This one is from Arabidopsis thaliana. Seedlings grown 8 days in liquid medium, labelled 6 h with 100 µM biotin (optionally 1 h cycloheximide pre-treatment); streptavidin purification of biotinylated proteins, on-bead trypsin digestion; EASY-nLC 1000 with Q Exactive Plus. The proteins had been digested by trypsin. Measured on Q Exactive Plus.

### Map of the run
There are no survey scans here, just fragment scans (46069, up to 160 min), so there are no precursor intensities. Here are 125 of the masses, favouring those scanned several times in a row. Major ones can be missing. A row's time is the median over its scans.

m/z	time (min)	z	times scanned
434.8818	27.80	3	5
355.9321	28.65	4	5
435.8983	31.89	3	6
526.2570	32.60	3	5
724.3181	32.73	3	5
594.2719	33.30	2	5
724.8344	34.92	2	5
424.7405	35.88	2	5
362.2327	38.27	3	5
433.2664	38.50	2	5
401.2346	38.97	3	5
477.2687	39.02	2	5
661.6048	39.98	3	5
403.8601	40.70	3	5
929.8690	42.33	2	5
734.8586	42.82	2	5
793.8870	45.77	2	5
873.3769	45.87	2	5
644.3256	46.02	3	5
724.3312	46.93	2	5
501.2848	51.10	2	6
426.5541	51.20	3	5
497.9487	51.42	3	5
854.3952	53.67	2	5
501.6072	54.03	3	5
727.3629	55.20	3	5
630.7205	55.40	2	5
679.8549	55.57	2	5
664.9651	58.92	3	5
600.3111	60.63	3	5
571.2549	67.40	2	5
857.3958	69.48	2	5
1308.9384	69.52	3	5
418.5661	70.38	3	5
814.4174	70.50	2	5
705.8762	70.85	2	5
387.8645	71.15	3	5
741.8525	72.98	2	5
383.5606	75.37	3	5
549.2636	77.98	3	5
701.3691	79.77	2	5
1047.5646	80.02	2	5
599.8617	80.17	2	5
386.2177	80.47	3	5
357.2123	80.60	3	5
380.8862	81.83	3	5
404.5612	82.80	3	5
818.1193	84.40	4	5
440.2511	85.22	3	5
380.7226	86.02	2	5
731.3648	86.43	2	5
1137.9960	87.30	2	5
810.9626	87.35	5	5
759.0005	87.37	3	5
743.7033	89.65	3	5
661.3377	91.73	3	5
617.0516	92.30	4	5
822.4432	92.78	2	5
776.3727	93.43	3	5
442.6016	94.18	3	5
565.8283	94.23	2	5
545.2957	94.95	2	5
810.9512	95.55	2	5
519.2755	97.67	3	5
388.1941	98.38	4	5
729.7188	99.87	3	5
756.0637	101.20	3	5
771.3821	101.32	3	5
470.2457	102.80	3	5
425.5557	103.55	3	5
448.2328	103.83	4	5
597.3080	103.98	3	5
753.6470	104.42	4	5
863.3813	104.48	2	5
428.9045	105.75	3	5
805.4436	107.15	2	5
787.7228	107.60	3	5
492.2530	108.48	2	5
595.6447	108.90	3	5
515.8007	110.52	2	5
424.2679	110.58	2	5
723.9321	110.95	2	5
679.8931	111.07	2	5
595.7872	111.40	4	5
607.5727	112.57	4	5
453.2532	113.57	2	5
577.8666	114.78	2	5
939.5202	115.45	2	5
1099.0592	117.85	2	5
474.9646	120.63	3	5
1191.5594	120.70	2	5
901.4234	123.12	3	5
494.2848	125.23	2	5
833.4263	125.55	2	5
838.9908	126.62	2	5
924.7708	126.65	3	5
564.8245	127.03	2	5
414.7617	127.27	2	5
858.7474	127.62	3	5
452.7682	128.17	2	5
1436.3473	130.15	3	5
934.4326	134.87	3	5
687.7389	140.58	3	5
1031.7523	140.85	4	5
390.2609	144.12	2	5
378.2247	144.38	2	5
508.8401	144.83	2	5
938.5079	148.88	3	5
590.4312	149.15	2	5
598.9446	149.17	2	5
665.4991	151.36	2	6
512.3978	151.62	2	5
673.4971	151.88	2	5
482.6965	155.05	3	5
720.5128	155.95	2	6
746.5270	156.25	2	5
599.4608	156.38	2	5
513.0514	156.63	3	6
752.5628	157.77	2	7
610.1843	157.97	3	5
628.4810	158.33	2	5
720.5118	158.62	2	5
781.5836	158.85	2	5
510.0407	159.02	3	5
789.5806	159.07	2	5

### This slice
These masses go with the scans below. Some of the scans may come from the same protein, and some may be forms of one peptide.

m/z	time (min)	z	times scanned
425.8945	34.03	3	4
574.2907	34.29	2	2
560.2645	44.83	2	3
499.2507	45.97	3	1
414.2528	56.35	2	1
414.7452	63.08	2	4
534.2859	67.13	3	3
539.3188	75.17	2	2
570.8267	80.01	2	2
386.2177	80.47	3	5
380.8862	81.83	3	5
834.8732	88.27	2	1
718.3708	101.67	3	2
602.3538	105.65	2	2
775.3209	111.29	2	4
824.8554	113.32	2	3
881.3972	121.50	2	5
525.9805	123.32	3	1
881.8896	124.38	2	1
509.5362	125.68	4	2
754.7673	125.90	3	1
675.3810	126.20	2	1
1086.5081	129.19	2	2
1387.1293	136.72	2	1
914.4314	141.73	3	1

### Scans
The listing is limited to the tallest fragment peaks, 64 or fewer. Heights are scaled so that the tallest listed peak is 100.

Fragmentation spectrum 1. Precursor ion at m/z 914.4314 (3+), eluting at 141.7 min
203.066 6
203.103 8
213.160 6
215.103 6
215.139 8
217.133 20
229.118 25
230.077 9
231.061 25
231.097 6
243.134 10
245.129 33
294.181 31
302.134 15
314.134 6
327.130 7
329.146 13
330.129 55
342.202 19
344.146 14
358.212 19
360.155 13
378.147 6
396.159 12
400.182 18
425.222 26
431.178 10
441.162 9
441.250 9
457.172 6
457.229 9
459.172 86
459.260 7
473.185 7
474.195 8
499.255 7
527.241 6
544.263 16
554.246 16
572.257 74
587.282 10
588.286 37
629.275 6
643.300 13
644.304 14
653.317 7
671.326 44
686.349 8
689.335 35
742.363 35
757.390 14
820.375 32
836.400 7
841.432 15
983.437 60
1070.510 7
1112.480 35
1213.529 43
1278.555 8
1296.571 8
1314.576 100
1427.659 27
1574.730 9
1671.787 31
Rank 1: DDVELVAVNDPFITTEYMTYMFK - 0.99
Peaks accounted for:
203.066  a(2)
203.103  internal TT
213.160  internal LV
215.103  internal DV
215.139  internal IT
217.133  internal PF-CO
229.118  internal VE
230.077  internal ND
231.061  b(2)
231.097  internal TE
243.134  internal EL
245.129  internal PF
294.181  y(2)
302.134  a(3)
327.130  internal NDP
329.146  internal VND
330.129  b(3)
342.202  internal VEL
344.146  internal DVE
358.212  internal PFI
360.155  internal DPF
378.147  internal YMT-H2O
396.159  internal YMT
400.182  internal AVND
425.222  y(3)
431.178  a(4)
441.162  b(4)-H2O
457.229  internal DVEL
459.172  b(4)
459.260  internal PFIT
544.263  a(5)
554.246  b(5)-H2O
572.257  b(5)
588.286  y(4)
653.317  b(6)-H2O
671.326  b(6)
689.335  y(5)
742.363  b(7)
820.375  y(6)
836.400  y(13)²⁺
841.432  b(8)
983.437  y(7)
1070.510  b(10)
1112.480  y(8)
1213.529  y(9)
1296.571  y(10)-H2O
1314.576  y(10)
1427.659  y(11)
1574.730  y(12)
1671.787  y(13)

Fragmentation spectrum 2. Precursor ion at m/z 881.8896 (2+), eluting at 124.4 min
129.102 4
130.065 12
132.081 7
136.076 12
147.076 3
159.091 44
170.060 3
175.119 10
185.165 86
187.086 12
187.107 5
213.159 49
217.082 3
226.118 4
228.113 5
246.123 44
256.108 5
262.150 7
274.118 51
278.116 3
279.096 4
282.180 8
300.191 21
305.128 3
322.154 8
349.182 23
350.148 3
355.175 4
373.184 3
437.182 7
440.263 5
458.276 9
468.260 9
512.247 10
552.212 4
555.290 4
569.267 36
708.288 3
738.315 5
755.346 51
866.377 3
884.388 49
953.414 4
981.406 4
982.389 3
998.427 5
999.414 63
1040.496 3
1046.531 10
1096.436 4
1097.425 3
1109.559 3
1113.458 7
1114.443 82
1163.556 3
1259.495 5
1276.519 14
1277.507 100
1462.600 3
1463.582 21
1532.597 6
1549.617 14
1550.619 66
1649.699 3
Rank 1: LVSWYDN[Deamidated]EWGYSSR - 0.99
Peaks accounted for:
136.076  imm Y
159.091  imm W
175.119  y(1)
185.165  a(2)
187.107  internal VS
213.159  b(2)
246.123  internal SW-CO
256.108  internal SW-H2O
262.150  y(2)
274.118  internal SW
279.096  internal YD
282.180  b(3)-H2O
300.191  b(3)
322.154  internal WY-CO
349.182  y(3)
350.148  internal WY
355.175  internal VSW-H2O
373.184  internal VSW
437.182  internal SWY
468.260  b(4)-H2O
512.247  y(4)
552.212  internal SWYD
569.267  y(5)
738.315  y(6)-NH3
755.346  y(6)
866.377  y(7)-H2O
884.388  y(7)
981.406  y(8)-H2O
982.389  y(8)-NH3
999.414  y(8)
1096.436  y(9)-H2O
1097.425  y(9)-NH3
1114.443  y(9)
1259.495  y(10)-H2O
1277.507  y(10)
1463.582  y(11)
1532.597  y(12)-H2O
1550.619  y(12)

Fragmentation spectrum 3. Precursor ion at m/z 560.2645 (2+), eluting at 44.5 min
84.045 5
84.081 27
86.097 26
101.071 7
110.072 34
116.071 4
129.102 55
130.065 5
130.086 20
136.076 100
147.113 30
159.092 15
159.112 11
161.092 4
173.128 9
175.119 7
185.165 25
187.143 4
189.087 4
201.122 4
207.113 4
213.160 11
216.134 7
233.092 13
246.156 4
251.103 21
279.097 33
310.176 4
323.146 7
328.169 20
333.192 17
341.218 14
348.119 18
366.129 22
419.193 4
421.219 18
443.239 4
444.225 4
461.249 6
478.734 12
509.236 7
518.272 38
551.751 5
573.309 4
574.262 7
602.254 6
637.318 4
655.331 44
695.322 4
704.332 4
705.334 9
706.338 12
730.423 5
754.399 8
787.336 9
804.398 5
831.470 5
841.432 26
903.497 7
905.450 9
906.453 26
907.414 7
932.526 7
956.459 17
Rank 1: YDSVHGQWK - 0.99
Peaks accounted for:
84.045  imm Q-NH3
84.081  imm K-NH3
101.071  imm Q
110.072  imm H
129.102  y(1)-H2O
130.086  y(1)-NH3
136.076  imm Y
147.113  y(1)
159.092  imm W
251.103  a(2)
279.097  b(2)
323.146  internal HGQ
328.169  y(5)²⁺
333.192  y(2)
348.119  b(3)-H2O
366.129  b(3)
421.219  y(7)²⁺
443.239  y(3)-H2O
444.225  y(3)-NH3
461.249  y(3)
478.734  y(8)²⁺
518.272  y(4)
551.751  prec-NH3²⁺
574.262  a(5)
602.254  b(5)
655.331  y(5)
754.399  y(6)
787.336  b(7)
841.432  y(7)
956.459  y(8)

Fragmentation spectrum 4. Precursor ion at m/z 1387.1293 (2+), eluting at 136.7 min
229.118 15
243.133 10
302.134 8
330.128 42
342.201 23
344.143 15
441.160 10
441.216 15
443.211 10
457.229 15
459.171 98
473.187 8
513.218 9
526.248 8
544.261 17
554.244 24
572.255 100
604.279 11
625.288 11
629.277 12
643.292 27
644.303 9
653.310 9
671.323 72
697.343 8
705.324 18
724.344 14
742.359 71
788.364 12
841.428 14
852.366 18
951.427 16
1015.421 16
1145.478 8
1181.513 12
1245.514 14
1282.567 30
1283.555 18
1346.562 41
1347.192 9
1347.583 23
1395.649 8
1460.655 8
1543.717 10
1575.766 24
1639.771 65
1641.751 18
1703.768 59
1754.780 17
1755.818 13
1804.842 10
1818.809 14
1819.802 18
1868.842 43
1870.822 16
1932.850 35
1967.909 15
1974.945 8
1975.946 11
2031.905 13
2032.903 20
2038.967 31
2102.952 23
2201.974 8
Against scan 1, the neutral mass is about 31.97 Da heavier. Shared peaks include scan 1's b(3), b(4), b(5), b(6), b(7) and b(8). Moved by the same mass: that scan's y(6) to 852.366, y(7) to 1015.421, y(9) to 1245.514, y(10) to 1346.562, y(13) to 1703.768.
Rank 1: DDVELVAVNDPFITTEYM[Oxidation]TYM[Oxidation]FK - 0.99
Peaks accounted for:
229.118  internal VE
243.133  internal EL
302.134  a(3)
330.128  b(3)
342.201  internal VEL
344.143  internal DVE
441.160  b(4)-H2O
441.216  y(3)
457.229  internal DVEL
459.171  b(4)
544.261  a(5)
554.244  b(5)-H2O
572.255  b(5)
604.279  y(4)
653.310  b(6)-H2O
671.323  b(6)
705.324  y(5)
724.344  b(7)-H2O
742.359  b(7)
788.364  y(6)-CH4SO
841.428  b(8)
852.366  y(6)
951.427  y(7)-CH4SO
1015.421  y(7)
1181.513  y(9)-CH4SO
1245.514  y(9)
1282.567  y(10)-CH4SO
1346.562  y(10)
1395.649  y(11)-CH4SO
1639.771  y(13)-CH4SO
1703.768  y(13)
1818.809  y(14)
1819.802  y(14) isotope
1868.842  y(15)-CH4SO
1932.850  y(15)
1967.909  y(16)-CH4SO
2031.905  y(16)
2032.903  y(16) isotope
2102.952  y(17)

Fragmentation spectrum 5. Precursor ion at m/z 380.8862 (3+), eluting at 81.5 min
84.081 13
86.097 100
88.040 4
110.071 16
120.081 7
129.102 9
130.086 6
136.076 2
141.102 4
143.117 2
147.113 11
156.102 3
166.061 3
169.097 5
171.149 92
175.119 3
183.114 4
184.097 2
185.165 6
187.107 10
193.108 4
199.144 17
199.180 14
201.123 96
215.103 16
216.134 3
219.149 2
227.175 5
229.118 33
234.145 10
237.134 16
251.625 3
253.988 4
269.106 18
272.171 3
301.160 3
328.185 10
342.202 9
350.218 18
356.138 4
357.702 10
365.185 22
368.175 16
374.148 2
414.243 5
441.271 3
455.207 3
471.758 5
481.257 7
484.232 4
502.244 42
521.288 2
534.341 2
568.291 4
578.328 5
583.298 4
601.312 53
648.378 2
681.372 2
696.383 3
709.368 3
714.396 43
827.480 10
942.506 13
Rank 1: VVDLIVHMSK - 0.99
Peaks accounted for:
84.081  imm K-NH3
86.097  imm L/I
88.040  imm D
110.071  imm H
129.102  y(1)-H2O
130.086  y(1)-NH3
147.113  y(1)
171.149  a(2)
187.107  internal VD-CO
199.144  b(2)
199.180  internal LI-CO
201.123  internal DL-CO
215.103  internal VD
216.134  y(2)-H2O
227.175  internal LI
229.118  internal DL
234.145  y(2)
237.134  internal VH
251.625  y(4)²⁺
269.106  internal HM
301.160  y(5)²⁺
328.185  internal VDL
342.202  internal DLI
350.218  internal IVH
356.138  internal HMS
357.702  y(6)²⁺
365.185  y(3)
368.175  internal VHM
414.243  y(7)²⁺
441.271  internal VDLI
455.207  internal VHMS
471.758  y(8)²⁺
481.257  internal IVHM
484.232  y(4)-H2O
502.244  y(4)
521.288  y(9)²⁺
583.298  y(5)-H2O
601.312  y(5)
696.383  y(6)-H2O
714.396  y(6)
827.480  y(7)
942.506  y(8)

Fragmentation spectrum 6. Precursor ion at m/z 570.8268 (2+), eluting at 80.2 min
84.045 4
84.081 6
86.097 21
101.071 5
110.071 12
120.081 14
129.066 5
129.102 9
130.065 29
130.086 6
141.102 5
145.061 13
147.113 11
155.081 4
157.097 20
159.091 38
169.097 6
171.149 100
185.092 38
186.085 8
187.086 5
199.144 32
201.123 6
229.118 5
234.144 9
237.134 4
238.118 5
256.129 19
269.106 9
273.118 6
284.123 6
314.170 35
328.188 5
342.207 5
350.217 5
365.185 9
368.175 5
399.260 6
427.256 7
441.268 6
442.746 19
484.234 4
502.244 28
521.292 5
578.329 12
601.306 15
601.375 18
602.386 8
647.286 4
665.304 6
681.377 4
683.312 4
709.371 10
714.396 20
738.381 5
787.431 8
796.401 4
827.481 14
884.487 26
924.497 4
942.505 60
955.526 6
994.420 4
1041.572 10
The same neutral mass as scan 5, at another charge. Recurring here: that scan's y(2), y(3), y(4), y(5), y(6), y(7), y(8) and y(9)²⁺.
Rank 1: VVDLIVHMSK - 0.99
Peaks accounted for:
84.081  imm K-NH3
86.097  imm L/I
110.071  imm H
129.102  y(1)-H2O
130.086  y(1)-NH3
147.113  y(1)
171.149  a(2)
199.144  b(2)
201.123  internal DL-CO
229.118  internal DL
234.144  y(2)
237.134  internal VH
269.106  internal HM
314.170  b(3)
328.188  internal VDL
350.217  internal IVH
365.185  y(3)
368.175  internal VHM
399.260  a(4)
427.256  b(4)
441.268  internal VDLI
484.234  y(4)-H2O
502.244  y(4)
521.292  y(9)²⁺
601.306  y(5)
714.396  y(6)
827.481  y(7)
924.497  y(8)-H2O
942.505  y(8)
1041.572  y(9)
Further peaks fit a co-eluting peptide: SPAPGEPPFIK, 2+, precursor 570.31. Ions: b(2) 185.092, b(3) 256.129, y(7) 787.431, y(8) 884.487, y(9) 955.526

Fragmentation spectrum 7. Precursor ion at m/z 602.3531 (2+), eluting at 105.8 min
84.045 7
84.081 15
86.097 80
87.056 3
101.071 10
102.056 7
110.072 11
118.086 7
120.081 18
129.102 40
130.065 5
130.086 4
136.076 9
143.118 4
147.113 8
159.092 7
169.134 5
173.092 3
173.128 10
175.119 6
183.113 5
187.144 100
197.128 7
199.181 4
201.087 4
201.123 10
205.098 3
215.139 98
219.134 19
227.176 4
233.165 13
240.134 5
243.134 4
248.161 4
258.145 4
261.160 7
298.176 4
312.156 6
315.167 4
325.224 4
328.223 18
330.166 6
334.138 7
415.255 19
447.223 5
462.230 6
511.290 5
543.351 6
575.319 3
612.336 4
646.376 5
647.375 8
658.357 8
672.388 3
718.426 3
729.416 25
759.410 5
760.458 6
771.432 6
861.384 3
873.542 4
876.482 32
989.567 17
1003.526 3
Rank 1: TLLFGEKPVTV - 0.99
Peaks accounted for:
84.045  imm E-H2O
84.081  imm K-NH3
86.097  imm L/I
102.056  imm E
118.086  y(1)
120.081  imm F
187.144  a(2)
197.128  b(2)-H2O
199.181  internal LL-CO
201.123  y(2)-H2O
205.098  internal FG
215.139  b(2)
219.134  y(2)
227.176  internal LL
233.165  internal LF-CO
240.134  internal EK-H2O
258.145  internal EK
261.160  internal LF
298.176  internal PVT
315.167  internal GEK
325.224  internal KPV
328.223  b(3)
334.138  internal FGE
415.255  y(4)
447.223  internal LFGE
543.351  y(5)
672.388  y(6)
729.416  y(7)
876.482  y(8)
989.567  y(9)

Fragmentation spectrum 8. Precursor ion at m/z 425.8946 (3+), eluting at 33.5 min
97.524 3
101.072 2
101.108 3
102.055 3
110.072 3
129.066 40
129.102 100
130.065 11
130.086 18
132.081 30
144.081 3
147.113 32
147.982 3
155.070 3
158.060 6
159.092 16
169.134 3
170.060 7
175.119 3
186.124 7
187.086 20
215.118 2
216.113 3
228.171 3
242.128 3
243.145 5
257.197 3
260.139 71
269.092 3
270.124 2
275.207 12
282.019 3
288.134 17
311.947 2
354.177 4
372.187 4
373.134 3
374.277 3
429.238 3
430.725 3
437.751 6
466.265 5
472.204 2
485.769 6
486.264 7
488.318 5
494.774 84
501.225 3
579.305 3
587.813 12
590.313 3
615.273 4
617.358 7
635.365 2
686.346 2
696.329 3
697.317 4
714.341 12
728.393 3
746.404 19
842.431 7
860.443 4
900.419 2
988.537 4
Rank 1: TWGGKEENVKK - 0.99
Peaks accounted for:
101.108  imm K
102.055  imm E
129.102  y(1)-H2O
130.086  y(1)-NH3
147.113  y(1)
159.092  imm W
186.124  internal GK
228.171  internal VK
243.145  internal GGK
257.197  y(2)-H2O
260.139  a(2)
270.124  b(2)-H2O
275.207  y(2)
288.134  b(2)
372.187  internal GGKE
373.134  internal EEN
374.277  y(3)
429.238  y(7)-NH3²⁺
437.751  y(7)²⁺
466.265  y(8)²⁺
472.204  internal EENV
485.769  y(9)-H2O²⁺
486.264  y(9)-NH3²⁺
488.318  y(4)
494.774  y(9)²⁺
579.305  y(10)-NH3²⁺
587.813  y(10)²⁺
617.358  y(5)
728.393  y(6)-H2O
746.404  y(6)
988.537  y(9)

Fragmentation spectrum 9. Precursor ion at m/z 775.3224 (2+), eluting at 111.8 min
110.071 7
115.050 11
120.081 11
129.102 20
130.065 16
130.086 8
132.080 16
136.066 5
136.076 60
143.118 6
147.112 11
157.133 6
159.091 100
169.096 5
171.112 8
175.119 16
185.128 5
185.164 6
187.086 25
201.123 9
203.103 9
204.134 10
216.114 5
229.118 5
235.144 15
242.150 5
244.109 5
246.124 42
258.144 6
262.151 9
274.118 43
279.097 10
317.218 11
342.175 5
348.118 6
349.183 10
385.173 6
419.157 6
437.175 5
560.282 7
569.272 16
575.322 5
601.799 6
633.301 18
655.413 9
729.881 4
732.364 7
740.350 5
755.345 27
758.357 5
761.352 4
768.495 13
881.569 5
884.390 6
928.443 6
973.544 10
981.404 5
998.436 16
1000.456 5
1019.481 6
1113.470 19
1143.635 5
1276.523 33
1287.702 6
Against scan 2, the neutral mass is about 213.13 Da lighter. The peaks in common include scan 2's y(1), y(2), y(3), y(5), y(6) and y(7).
Rank 1: SWYDNEWGYSSR - 0.99
Peaks accounted for:
136.076  imm Y
159.091  imm W
175.119  y(1)
216.114  internal WG-CO
244.109  internal WG
246.124  a(2)
262.151  y(2)
274.118  b(2)
279.097  internal YD
349.183  y(3)
569.272  y(5)
755.345  y(6)
884.390  y(7)
981.404  y(8)-NH3
998.436  y(8)
1276.523  y(10)

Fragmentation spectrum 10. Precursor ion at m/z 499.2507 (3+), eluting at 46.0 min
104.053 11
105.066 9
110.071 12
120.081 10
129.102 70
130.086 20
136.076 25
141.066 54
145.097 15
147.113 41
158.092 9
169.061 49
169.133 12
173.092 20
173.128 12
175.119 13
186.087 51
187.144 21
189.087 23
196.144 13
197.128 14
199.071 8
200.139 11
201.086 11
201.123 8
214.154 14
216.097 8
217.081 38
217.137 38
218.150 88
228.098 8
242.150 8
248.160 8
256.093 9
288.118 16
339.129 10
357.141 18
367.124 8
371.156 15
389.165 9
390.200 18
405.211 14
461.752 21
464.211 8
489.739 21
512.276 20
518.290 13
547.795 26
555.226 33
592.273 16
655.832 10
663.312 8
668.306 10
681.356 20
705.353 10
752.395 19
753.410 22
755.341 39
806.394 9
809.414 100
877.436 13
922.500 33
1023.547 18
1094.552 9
Rank 1: ANSEATLGAYKGDAK - 0.99
Peaks accounted for:
129.102  y(1)-H2O
130.086  y(1)-NH3
136.076  imm Y
145.097  internal AT-CO
147.113  y(1)
158.092  a(2)
169.061  b(2)-NH3
173.092  internal AT
186.087  b(2)
189.087  internal SE-CO
199.071  internal SE-H2O
200.139  y(2)-H2O
201.086  internal EA
201.123  y(2)-NH3
217.081  internal SE
218.150  y(2)
242.150  internal LGA
256.093  b(3)-NH3
288.118  internal SEA
389.165  internal SEAT
390.200  y(4)
405.211  y(8)²⁺
461.752  y(9)²⁺
464.211  internal YKGD
512.276  y(10)²⁺
518.290  y(5)
547.795  y(11)²⁺
655.832  y(13)²⁺
681.356  y(6)
752.395  y(7)
809.414  y(8)
922.500  y(9)
1023.547  y(10)

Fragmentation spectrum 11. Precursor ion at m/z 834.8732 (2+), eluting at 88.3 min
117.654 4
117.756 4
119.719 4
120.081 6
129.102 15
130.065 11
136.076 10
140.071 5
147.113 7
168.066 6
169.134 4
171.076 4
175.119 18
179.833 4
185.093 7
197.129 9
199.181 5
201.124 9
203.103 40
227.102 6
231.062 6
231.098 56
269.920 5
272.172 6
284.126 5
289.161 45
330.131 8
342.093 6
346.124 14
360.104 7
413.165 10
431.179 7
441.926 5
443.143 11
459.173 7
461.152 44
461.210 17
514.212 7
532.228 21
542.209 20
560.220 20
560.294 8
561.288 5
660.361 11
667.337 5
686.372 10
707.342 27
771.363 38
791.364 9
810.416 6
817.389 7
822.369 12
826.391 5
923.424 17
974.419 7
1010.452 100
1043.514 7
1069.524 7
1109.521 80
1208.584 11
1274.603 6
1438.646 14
Rank 1: TEDDVVSTDFVGDNR - 0.99
Peaks accounted for:
120.081  imm F
175.119  y(1)
203.103  a(2)
231.062  internal DD
231.098  b(2)
289.161  y(2)
330.131  internal DDV
342.093  internal EDD-H2O
346.124  b(3)
360.104  internal EDD
443.143  b(4)-H2O
459.173  internal EDDV
461.152  b(4)
461.210  y(4)
532.228  a(5)
542.209  b(5)-H2O
560.220  b(5)
707.342  y(6)
822.369  y(7)
923.424  y(8)
1010.452  y(9)
1109.521  y(10)
1208.584  y(11)
1438.646  y(13)

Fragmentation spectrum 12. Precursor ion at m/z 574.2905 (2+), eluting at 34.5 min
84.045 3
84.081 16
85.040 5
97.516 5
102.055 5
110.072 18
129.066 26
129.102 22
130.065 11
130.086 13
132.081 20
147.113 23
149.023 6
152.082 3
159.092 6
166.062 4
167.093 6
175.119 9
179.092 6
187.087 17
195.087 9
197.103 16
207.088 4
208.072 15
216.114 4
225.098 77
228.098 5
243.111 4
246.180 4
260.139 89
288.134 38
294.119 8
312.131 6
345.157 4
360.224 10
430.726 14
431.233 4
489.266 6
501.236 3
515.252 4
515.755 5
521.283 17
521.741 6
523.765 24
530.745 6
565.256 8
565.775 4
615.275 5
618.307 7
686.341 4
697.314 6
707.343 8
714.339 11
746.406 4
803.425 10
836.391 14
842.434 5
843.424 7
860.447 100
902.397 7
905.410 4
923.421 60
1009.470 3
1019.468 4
Relative to scan 8, the neutral mass is about 128.10 Da lighter. The peaks in common include that scan's b(2) and y(1). Shifted by that mass: scan 8's y(3) to 246.180 (y(2) here), y(4) to 360.224 (y(3) here), y(5) to 489.266 (y(4) here), y(6) to 618.307 (y(5) here), y(9) to 860.447 (y(8) here).
Rank 1: TWGGKEENVK - 0.99
Peaks accounted for:
84.045  imm E-H2O
84.081  imm K-NH3
102.055  imm E
129.102  y(1)-H2O
130.086  y(1)-NH3
147.113  y(1)
159.092  imm W
246.180  y(2)
260.139  a(2)
288.134  b(2)
345.157  b(3)
360.224  y(3)
430.726  y(8)²⁺
489.266  y(4)
501.236  b(9)²⁺
515.252  y(9)-NH3²⁺
523.765  y(9)²⁺
565.775  prec-NH3²⁺
618.307  y(5)
746.406  y(6)
803.425  y(7)
842.434  y(8)-H2O
843.424  y(8)-NH3
860.447  y(8)
902.397  b(8)
Further peaks fit a co-eluting peptide: SHSEADQFAR, 2+, precursor 574.26. Ions: y(1) 175.119, b(2) 225.098, b(3) 312.131, y(4) 521.283, y(6) 707.343, y(7) 836.391, y(8) 923.421

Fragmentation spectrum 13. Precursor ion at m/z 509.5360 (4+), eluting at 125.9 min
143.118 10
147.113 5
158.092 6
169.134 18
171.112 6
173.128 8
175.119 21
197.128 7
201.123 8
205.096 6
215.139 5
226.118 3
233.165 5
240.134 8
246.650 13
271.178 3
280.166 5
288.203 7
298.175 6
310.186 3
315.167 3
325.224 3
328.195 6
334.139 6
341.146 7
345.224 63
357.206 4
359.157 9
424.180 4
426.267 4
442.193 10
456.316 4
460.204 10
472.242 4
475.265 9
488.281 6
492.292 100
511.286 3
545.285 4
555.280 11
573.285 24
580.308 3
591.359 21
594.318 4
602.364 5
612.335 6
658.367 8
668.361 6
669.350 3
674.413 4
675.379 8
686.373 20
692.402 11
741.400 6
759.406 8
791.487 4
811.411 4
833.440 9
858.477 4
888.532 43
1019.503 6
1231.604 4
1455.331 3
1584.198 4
Rank 1: DDKTLLFGEKPVTVFGIR - 0.99
Peaks accounted for:
143.118  internal GI-CO
158.092  y(1)-NH3
169.134  internal PV-CO
171.112  internal GI
173.128  internal VT-CO
175.119  y(1)
197.128  internal PV
201.123  internal VT
205.096  internal FG
215.139  internal TL
246.650  y(4)²⁺
271.178  y(2)-NH3
280.166  internal PVT-H2O
288.203  y(2)
298.175  internal PVT
315.167  internal GEK
325.224  internal KPV
328.195  y(3)-NH3
334.139  internal FGE
341.146  b(3)-H2O
345.224  y(3)
359.157  b(3)
442.193  b(4)-H2O
456.316  internal KTLL
460.204  b(4)
475.265  y(4)-NH3
488.281  y(13)³⁺
492.292  y(4)
555.280  b(5)-H2O
573.285  b(5)
591.359  y(5)
602.364  y(16)³⁺
668.361  b(6)-H2O
669.350  b(6)-NH3
675.379  y(12)²⁺
686.373  b(6)
692.402  y(6)
791.487  y(7)
833.440  b(7)
888.532  y(8)
1019.503  b(9)

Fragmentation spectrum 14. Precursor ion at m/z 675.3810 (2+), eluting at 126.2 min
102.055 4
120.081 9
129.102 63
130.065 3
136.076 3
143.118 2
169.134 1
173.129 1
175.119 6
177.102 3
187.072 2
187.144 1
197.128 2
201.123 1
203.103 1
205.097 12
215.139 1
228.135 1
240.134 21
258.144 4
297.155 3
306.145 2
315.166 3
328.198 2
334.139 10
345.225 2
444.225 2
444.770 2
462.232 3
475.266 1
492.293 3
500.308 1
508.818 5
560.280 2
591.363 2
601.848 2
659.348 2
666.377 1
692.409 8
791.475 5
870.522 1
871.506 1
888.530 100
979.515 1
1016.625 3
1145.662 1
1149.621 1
Relative to scan 13, this peptide measures about 685.37 Da lighter. Shared peaks include scan 13's y(1), y(3), y(4), y(5), y(6), y(7) and y(8). Shifted by that mass: scan 13's b(9) to 334.139 (b(3) here).
Rank 1: FGEKPVTVFGIR - 0.99
Peaks accounted for:
102.055  imm E
120.081  imm F
169.134  internal PV-CO
173.129  internal VT-CO
175.119  y(1)
177.102  a(2)
187.072  internal GE
197.128  internal PV
201.123  internal VT
205.097  b(2)
240.134  internal EK-H2O
258.144  internal EK
297.155  internal GEK-H2O
306.145  a(3)
315.166  internal GEK
328.198  y(3)-NH3
334.139  b(3)
345.225  y(3)
444.225  b(4)-H2O
444.770  y(8)²⁺
462.232  b(4)
475.266  y(4)-NH3
492.293  y(4)
500.308  y(9)-NH3²⁺
508.818  y(9)²⁺
591.363  y(5)
601.848  y(11)²⁺
666.377  prec-H2O²⁺
692.409  y(6)
791.475  y(7)
870.522  y(8)-H2O
871.506  y(8)-NH3
888.530  y(8)
1016.625  y(9)
1145.662  y(10)

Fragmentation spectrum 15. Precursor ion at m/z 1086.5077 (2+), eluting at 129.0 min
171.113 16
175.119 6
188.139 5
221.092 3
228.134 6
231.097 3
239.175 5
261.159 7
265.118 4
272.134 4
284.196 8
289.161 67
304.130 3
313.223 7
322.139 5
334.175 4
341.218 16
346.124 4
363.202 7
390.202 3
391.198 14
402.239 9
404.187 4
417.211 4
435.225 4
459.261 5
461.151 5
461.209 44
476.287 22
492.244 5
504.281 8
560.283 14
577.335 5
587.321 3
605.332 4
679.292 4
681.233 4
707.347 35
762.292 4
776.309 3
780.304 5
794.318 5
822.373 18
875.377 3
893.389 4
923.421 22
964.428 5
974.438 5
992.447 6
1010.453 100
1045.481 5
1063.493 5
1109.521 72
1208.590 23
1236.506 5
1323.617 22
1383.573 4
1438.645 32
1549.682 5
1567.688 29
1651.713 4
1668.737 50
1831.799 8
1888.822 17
Compared with scan 11, this peptide measures about 503.27 Da heavier. Recurring here: scan 11's y(4), y(6), y(7), y(8), y(9), y(10), y(11) and y(13). Moved by the same mass: scan 11's b(4) to 964.428 (b(9) here), b(5) to 1063.493 (b(10) here).
Rank 1: GILGYTEDDVVSTDFVGDNR - 0.99
Peaks accounted for:
171.113  b(2)
175.119  y(1)
221.092  internal GY
231.097  internal TE
265.118  internal YT
272.134  y(2)-NH3
284.196  b(3)
289.161  y(2)
304.130  internal GYT-H2O
313.223  a(4)
322.139  internal GYT
334.175  internal LGY
341.218  b(4)
346.124  internal TED
404.187  y(3)
435.225  internal LGYT
461.151  internal TEDD
461.209  y(4)
476.287  a(5)
504.281  b(5)
560.283  y(5)
577.335  a(6)
587.321  b(6)-H2O
605.332  b(6)
707.347  y(6)
822.373  y(7)
923.421  y(8)
964.428  b(9)
992.447  y(9)-H2O
1010.453  y(9)
1045.481  b(10)-H2O
1063.493  b(10)
1109.521  y(10)
1208.590  y(11)
1323.617  y(12)
1438.645  y(13)
1549.682  y(14)-H2O
1567.688  y(14)
1651.713  y(15)-NH3
1668.737  y(15)
1831.799  y(16)
1888.822  y(17)

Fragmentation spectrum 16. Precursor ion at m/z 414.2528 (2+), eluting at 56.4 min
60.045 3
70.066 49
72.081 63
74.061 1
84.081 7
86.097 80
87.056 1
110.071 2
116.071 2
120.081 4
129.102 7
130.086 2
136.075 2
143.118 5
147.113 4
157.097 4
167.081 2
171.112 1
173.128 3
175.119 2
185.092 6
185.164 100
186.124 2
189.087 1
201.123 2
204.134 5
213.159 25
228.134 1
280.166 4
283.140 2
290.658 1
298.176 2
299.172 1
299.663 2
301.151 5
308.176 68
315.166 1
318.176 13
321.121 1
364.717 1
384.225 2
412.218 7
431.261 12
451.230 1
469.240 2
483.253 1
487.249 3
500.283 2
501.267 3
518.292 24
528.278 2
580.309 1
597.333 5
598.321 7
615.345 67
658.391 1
Rank 1: VLPSLNGK - 0.99
Peaks accounted for:
60.045  imm S
70.066  imm P
72.081  imm V
84.081  imm K-NH3
86.097  imm L/I
87.056  imm N
129.102  y(1)-H2O
130.086  y(1)-NH3
147.113  y(1)
157.097  internal PS-CO
167.081  internal PS-H2O
173.128  internal SL-CO
185.092  internal PS
185.164  a(2)
186.124  y(2)-H2O
201.123  internal SL
204.134  y(2)
213.159  b(2)
228.134  internal LN
280.166  internal LPS-H2O
298.176  internal LPS
299.172  y(6)-H2O²⁺
299.663  y(6)-NH3²⁺
301.151  y(3)-NH3
308.176  y(6)²⁺
315.166  internal SLN
318.176  y(3)
364.717  y(7)²⁺
412.218  internal PSLN
431.261  y(4)
469.240  internal PSLNG
500.283  y(5)-H2O
501.267  y(5)-NH3
518.292  y(5)
597.333  y(6)-H2O
598.321  y(6)-NH3
615.345  y(6)

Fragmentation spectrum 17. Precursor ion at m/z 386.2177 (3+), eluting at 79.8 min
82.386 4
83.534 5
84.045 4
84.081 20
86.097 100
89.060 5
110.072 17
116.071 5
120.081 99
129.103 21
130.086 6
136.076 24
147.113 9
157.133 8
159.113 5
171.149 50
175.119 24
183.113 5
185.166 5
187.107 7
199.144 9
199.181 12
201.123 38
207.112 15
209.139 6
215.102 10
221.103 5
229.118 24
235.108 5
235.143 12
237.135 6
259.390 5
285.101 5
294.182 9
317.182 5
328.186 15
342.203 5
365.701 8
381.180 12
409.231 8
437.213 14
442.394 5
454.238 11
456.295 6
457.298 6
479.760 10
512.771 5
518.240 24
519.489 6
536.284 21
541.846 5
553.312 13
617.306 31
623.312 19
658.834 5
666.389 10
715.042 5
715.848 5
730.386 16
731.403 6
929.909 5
Compared with scan 6, this peptide measures about 15.99 Da heavier. Recurring here: that scan's b(2) and y(1). Moved by the same mass: scan 6's y(3) to 381.180, y(4) to 518.240, y(5) to 617.306, y(6) to 730.386.
Rank 1: VVDLIVHM[Oxidation]SK - 0.99
Peaks accounted for:
84.081  imm K-NH3
86.097  imm L/I
110.072  imm H
129.103  y(1)-H2O
130.086  y(1)-NH3
147.113  y(1)
171.149  a(2)
199.144  b(2)
317.182  y(3)-CH4SO
328.186  internal VDL
342.203  internal DLI
365.701  y(6)²⁺
381.180  y(3)
454.238  y(4)-CH4SO
479.760  y(8)²⁺
518.240  y(4)
553.312  y(5)-CH4SO
617.306  y(5)
666.389  y(6)-CH4SO
730.386  y(6)

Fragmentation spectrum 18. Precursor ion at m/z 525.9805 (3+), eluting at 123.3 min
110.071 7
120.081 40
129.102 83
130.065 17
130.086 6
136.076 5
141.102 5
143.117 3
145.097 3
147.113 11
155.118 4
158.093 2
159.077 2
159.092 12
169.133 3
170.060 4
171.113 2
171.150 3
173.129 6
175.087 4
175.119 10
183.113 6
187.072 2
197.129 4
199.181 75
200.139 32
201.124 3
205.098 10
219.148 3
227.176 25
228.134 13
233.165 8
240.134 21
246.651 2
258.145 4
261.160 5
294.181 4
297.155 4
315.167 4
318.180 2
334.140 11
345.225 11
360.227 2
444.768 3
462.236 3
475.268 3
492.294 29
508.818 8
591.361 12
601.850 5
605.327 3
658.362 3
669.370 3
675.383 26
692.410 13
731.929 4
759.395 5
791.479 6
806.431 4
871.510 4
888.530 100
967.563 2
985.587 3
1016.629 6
Against scan 14, the neutral mass is about 226.17 Da heavier. Recurring here: that scan's y(5), y(6), y(7), y(8), y(8)²⁺, y(9), y(9)²⁺ and y(11)²⁺.
Rank 1: LLFGEKPVTVFGIR - 0.99
Peaks accounted for:
120.081  imm F
143.117  internal GI-CO
158.093  y(1)-NH3
159.077  internal GE-CO
169.133  internal PV-CO
171.113  internal GI
173.129  internal VT-CO
175.119  y(1)
183.113  internal VT-H2O
187.072  internal GE
197.129  internal PV
199.181  a(2)
201.124  internal VT
205.098  internal FG
227.176  b(2)
233.165  internal LF-CO
240.134  internal EK-H2O
246.651  y(4)²⁺
258.145  internal EK
261.160  internal LF
297.155  internal GEK-H2O
315.167  internal GEK
318.180  internal LFG
334.140  internal FGE
345.225  y(3)
444.768  y(8)²⁺
462.236  internal FGEK
475.268  y(4)-NH3
492.294  y(4)
508.818  y(9)²⁺
591.361  y(5)
601.850  y(11)²⁺
675.383  y(12)²⁺
692.410  y(6)
731.929  y(13)²⁺
791.479  y(7)
871.510  y(8)-NH3
888.530  y(8)
967.563  b(9)-H2O
1016.629  y(9)

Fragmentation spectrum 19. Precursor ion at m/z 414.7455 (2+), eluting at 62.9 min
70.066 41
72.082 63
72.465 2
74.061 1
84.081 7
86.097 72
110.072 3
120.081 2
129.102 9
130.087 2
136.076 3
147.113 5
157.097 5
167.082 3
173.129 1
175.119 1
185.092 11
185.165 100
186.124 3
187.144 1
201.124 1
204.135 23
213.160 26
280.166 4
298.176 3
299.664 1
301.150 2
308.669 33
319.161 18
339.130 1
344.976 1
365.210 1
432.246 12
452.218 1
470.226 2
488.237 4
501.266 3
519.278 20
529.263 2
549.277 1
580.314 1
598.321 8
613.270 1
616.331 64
Against scan 16, the neutral mass is about 0.99 Da heavier. Shared peaks include that scan's b(2), y(1) and y(2). Shifted by that mass, divided by the ion's charge: scan 16's y(3) to 319.161, y(4) to 432.246, y(5) to 519.278, y(6) to 616.331, y(6)²⁺ to 308.669.
Rank 1: VLPSLN[Deamidated]GK - 0.99
Peaks accounted for:
70.066  imm P
72.082  imm V
84.081  imm K-NH3
86.097  imm L/I
129.102  y(1)-H2O
130.087  y(1)-NH3
147.113  y(1)
157.097  internal PS-CO
167.082  internal PS-H2O
173.129  internal SL-CO
185.092  internal PS
185.165  a(2)
186.124  y(2)-H2O
201.124  internal SL
204.135  y(2)
213.160  b(2)
280.166  internal LPS-H2O
298.176  internal LPS
299.664  y(6)-H2O²⁺
301.150  y(3)-H2O
308.669  y(6)²⁺
319.161  y(3)
365.210  y(7)²⁺
432.246  y(4)
470.226  internal PSLN[Deamidated]G
501.266  y(5)-H2O
519.278  y(5)
598.321  y(6)-H2O
616.331  y(6)

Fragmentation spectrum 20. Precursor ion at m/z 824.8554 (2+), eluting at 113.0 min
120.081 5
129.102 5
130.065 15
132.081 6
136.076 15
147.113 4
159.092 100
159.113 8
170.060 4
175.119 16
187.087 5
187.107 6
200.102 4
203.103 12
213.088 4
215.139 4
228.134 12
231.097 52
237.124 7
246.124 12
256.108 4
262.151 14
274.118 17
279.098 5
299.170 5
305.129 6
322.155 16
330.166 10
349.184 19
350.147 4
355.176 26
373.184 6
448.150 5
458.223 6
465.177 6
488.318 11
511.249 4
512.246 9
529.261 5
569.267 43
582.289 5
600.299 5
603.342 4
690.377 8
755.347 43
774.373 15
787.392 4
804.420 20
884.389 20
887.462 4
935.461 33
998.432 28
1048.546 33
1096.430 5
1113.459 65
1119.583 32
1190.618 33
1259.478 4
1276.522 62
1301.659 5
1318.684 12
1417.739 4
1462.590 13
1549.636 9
Compared with scan 9, this peptide measures about 99.07 Da heavier. The peaks in common include scan 9's y(1), y(2), y(3), y(5), y(6), y(7), y(8) and y(10). Shifted by that mass: scan 9's b(2) to 373.184 (b(3) here).
Rank 1: VSWYDNEWGYSSR - 0.99
Peaks accounted for:
136.076  imm Y
159.092  imm W
159.113  a(2)
175.119  y(1)
187.107  b(2)
246.124  internal SW-CO
256.108  internal SW-H2O
262.151  y(2)
274.118  internal SW
279.098  internal YD
322.155  internal WY-CO
349.184  y(3)
350.147  internal WY
355.176  b(3)-H2O
373.184  b(3)
465.177  internal WYD
512.246  y(4)
569.267  y(5)
755.347  y(6)
884.389  y(7)
998.432  y(8)
1096.430  y(9)-NH3
1113.459  y(9)
1276.522  y(10)
1462.590  y(11)
1549.636  y(12)

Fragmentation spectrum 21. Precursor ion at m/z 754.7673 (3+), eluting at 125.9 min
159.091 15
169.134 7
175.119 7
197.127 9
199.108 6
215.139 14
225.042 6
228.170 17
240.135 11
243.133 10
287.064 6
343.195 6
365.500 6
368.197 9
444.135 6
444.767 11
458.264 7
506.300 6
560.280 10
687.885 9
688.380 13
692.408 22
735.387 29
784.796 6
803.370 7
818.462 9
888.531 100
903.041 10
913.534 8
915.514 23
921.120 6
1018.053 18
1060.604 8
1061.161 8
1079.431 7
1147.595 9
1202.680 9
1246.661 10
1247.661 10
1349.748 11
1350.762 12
Relative to scan 13, this peptide measures about 227.17 Da heavier. The peaks in common include that scan's y(1), y(6) and y(8). Shifted by that mass: scan 13's b(6) to 913.534 (b(8) here), b(7) to 1060.604 (b(9) here), b(9) to 1246.661 (b(11) here).
Rank 1: VKDDKTLLFGEKPVTVFGIR - 0.90
Peaks accounted for:
169.134  internal PV-CO
175.119  y(1)
197.127  internal PV
215.139  internal TL
228.170  b(2)
343.195  b(3)
444.767  y(8)²⁺
458.264  internal DKTL
687.885  b(12)²⁺
688.380  b(12)²⁺ isotope
692.408  y(6)
888.531  y(8)
903.041  y(16)²⁺
913.534  b(8)
1018.053  y(18)²⁺
1060.604  b(9)
1202.680  y(11)
1246.661  b(11)
1247.661  b(11) isotope
1349.748  y(12)
1350.762  y(12) isotope

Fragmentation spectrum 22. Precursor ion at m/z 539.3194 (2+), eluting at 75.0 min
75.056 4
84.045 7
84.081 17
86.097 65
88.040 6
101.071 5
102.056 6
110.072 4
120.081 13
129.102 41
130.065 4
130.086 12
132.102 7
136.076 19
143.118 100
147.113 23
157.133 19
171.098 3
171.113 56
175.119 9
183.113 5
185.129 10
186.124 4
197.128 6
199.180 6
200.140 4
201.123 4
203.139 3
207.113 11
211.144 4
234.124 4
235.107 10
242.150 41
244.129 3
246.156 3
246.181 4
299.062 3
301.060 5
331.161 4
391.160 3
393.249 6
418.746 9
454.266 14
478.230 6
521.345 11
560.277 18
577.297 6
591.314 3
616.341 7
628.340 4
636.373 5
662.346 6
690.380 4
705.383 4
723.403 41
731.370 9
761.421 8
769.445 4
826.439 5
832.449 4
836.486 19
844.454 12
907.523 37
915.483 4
Rank 1: GIALSDKFVK - 0.99
Peaks accounted for:
84.081  imm K-NH3
86.097  imm L/I
88.040  imm D
120.081  imm F
129.102  y(1)-H2O
130.086  y(1)-NH3
143.118  a(2)
147.113  y(1)
157.133  internal IA-CO
171.113  b(2)
183.113  internal LS-H2O
185.129  internal IA
201.123  internal LS
242.150  b(3)
244.129  internal DK
246.181  y(2)
331.161  internal SDK
393.249  y(3)
418.746  y(7)²⁺
454.266  y(8)²⁺
478.230  internal SDKF
521.345  y(4)
636.373  y(5)
723.403  y(6)
832.449  b(8)
836.486  y(7)
907.523  y(8)

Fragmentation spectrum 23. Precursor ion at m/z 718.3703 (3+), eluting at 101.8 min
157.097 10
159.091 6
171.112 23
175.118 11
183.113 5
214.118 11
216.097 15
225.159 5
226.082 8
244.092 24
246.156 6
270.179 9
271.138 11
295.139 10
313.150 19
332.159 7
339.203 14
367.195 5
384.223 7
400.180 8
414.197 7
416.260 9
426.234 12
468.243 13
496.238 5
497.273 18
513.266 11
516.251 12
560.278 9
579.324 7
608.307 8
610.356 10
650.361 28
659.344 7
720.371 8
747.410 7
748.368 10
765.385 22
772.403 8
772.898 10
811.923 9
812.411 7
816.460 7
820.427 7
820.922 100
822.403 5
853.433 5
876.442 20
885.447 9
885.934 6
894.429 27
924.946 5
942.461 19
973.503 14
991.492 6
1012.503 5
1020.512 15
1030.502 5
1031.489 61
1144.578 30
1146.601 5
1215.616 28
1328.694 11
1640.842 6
Rank 1: IGVNEPSQLAIHEN[Deamidated]AYGLAR - 0.99
Peaks accounted for:
157.097  internal GV
171.112  b(2)
175.118  y(1)
214.118  internal VN
216.097  internal SQ
226.082  internal NE-H2O
244.092  internal NE
246.156  y(2)
270.179  b(3)
271.138  internal GVN
295.139  internal PSQ-H2O
313.150  internal PSQ
367.195  b(4)-NH3
384.223  b(4)
400.180  internal GVNE
416.260  y(4)
426.234  internal PSQL
496.238  b(5)-NH3
497.273  internal PSQLA
513.266  b(5)
516.251  y(9)²⁺
579.324  y(5)
608.307  y(11)²⁺
610.356  internal PSQLAI
650.361  y(6)
720.371  y(13)-NH3²⁺
748.368  y(7)-NH3
765.385  y(7)
772.403  y(14)²⁺
772.898  y(14)²⁺ isotope
811.923  y(15)-H2O²⁺
812.411  y(15)-NH3²⁺
820.922  y(15)²⁺
876.442  y(16)-H2O²⁺
885.447  y(16)²⁺
894.429  y(8)
942.461  y(17)²⁺
1020.512  y(19)²⁺
1031.489  y(9)
1144.578  y(10)
1215.616  y(11)
1328.694  y(12)
1640.842  y(15)

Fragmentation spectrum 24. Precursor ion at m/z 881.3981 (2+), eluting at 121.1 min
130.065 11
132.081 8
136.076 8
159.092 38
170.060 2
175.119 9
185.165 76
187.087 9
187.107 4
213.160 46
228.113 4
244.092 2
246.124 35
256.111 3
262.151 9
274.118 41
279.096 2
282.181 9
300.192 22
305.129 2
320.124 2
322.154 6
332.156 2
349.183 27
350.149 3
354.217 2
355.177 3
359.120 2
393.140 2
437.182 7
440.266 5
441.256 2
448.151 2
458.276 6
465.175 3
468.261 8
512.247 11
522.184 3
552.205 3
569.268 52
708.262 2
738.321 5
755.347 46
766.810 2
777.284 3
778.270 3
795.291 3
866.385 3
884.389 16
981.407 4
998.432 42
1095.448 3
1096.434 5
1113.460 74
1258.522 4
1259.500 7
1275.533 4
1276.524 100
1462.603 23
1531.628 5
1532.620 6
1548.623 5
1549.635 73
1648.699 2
Against scan 2, the neutral mass is about 0.98 Da lighter. Shared peaks include scan 2's b(3), y(1), y(2), y(3), y(4), y(5), y(6) and y(7). Shifted by that mass: that scan's y(8) to 998.432, y(9) to 1113.460, y(10) to 1276.524, y(11) to 1462.603, y(12) to 1549.635.
Rank 1: LVSWYDNEWGYSSR - 0.99
Peaks accounted for:
136.076  imm Y
159.092  imm W
175.119  y(1)
185.165  a(2)
187.107  internal VS
213.160  b(2)
244.092  internal NE
246.124  internal SW-CO
262.151  y(2)
274.118  internal SW
279.096  internal YD
282.181  b(3)-H2O
300.192  b(3)
322.154  internal WY-CO
332.156  y(3)-NH3
349.183  y(3)
350.149  internal WY
359.120  internal DNE
393.140  internal YDN
437.182  internal SWY
465.175  internal WYD
468.261  b(4)-H2O
512.247  y(4)
522.184  internal YDNE
552.205  internal SWYD
569.268  y(5)
738.321  y(6)-NH3
755.347  y(6)
766.810  y(12)-NH3²⁺
866.385  y(7)-H2O
884.389  y(7)
981.407  y(8)-NH3
998.432  y(8)
1095.448  y(9)-H2O
1096.434  y(9)-NH3
1113.460  y(9)
1258.522  y(10)-H2O
1259.500  y(10)-NH3
1276.524  y(10)
1462.603  y(11)
1531.628  y(12)-H2O
1532.620  y(12)-NH3
1549.635  y(12)
1648.699  y(13)

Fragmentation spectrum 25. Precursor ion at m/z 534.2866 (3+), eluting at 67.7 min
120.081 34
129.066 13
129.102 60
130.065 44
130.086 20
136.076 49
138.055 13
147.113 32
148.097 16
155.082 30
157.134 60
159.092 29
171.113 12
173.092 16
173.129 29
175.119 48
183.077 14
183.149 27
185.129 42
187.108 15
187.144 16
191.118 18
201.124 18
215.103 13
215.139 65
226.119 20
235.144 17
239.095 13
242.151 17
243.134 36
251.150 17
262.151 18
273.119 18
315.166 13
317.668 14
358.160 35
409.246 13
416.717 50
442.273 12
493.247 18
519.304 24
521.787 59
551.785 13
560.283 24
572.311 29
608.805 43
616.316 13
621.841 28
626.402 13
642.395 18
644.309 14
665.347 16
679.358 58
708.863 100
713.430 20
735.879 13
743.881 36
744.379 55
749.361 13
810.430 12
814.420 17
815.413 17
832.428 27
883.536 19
Rank 1: LASINVENVESNRR - 0.90; alternatively IEDVTPIPTDSTRR isolated at M+1 - 0.05
Peaks accounted for (top candidate):
157.134  a(2)
175.119  y(1)
185.129  b(2)
315.166  internal SIN
493.247  y(8)-H2O²⁺
551.785  y(9)²⁺
608.805  y(10)²⁺
644.309  y(5)-NH3
665.347  y(11)²⁺
708.863  y(12)²⁺
744.379  y(13)²⁺

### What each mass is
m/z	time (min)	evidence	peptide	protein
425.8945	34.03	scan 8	TWGGKEENVKK	FBA6
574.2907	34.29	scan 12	TWGGKEENVK	FBA6 (or a close relative)
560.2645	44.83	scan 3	YDSVHGQWK	GAPC2 (or a close relative)
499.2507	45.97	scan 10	ANSEATLGAYKGDAK	FBA6
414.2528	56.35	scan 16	VLPSLNGK	GAPC2
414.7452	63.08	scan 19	VLPSLN[Deamidated]GK	GAPC2
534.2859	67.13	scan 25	LASINVENVESNRR	FBA6
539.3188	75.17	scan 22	GIALSDKFVK	GAPC2 (or a close relative)
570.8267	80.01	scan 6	VVDLIVHMSK	GAPC2 (or a close relative)
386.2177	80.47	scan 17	VVDLIVHM[Oxidation]SK	GAPC2 (or a close relative)
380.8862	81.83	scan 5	VVDLIVHMSK	GAPC2 (or a close relative)
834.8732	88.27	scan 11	TEDDVVSTDFVGDNR	GAPC2 (or a close relative)
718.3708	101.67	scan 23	IGVNEPSQLAIHEN[Deamidated]AYGLAR	FBA6
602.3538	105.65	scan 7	TLLFGEKPVTV	GAPC2 (or a close relative)
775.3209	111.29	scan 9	SWYDNEWGYSSR	GAPC2 (or a close relative)
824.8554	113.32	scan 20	VSWYDNEWGYSSR	GAPC2 (or a close relative)
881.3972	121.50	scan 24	LVSWYDNEWGYSSR	GAPC2 (or a close relative)
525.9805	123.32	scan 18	LLFGEKPVTVFGIR	GAPC2 (or a close relative)
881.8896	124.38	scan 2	LVSWYDN[Deamidated]EWGYSSR	GAPC2 (or a close relative)
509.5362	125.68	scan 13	DDKTLLFGEKPVTVFGIR	GAPC2
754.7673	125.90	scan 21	VKDDKTLLFGEKPVTVFGIR	GAPC2
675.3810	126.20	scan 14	FGEKPVTVFGIR	GAPC2 (or a close relative)
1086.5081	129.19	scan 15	GILGYTEDDVVSTDFVGDNR	GAPC2 (or a close relative)
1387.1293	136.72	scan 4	DDVELVAVNDPFITTEYM[Oxidation]TYM[Oxidation]FK	GAPC2 (or a close relative)
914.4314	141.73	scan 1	DDVELVAVNDPFITTEYMTYMFK	GAPC2 (or a close relative)

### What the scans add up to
- Scans 1, 2, 3, 4, 5, 6, 7, 9, 11, 13, 14, 15, 16, 17, 18, 19, 20, 21, 22 and 24: 15 peptides of Glyceraldehyde-3-phosphate dehydrogenase GAPC2, cytosolic (GAPC2, Q9FX54). These scans cover residues 28-59, 65-84, 224-231, 276-295 and 304-337 of its 338 residues. 12 of the peptides could also come from a close relative.
- Scans 8, 10, 12, 23 and 25: 5 peptides of Fructose-bisphosphate aldolase 6, cytosolic (FBA6, Q9SJQ9). These scans cover residues 40-53, 149-168, 307-317 and 328-342 of its 358 residues. 1 of the peptides could also come from a close relative.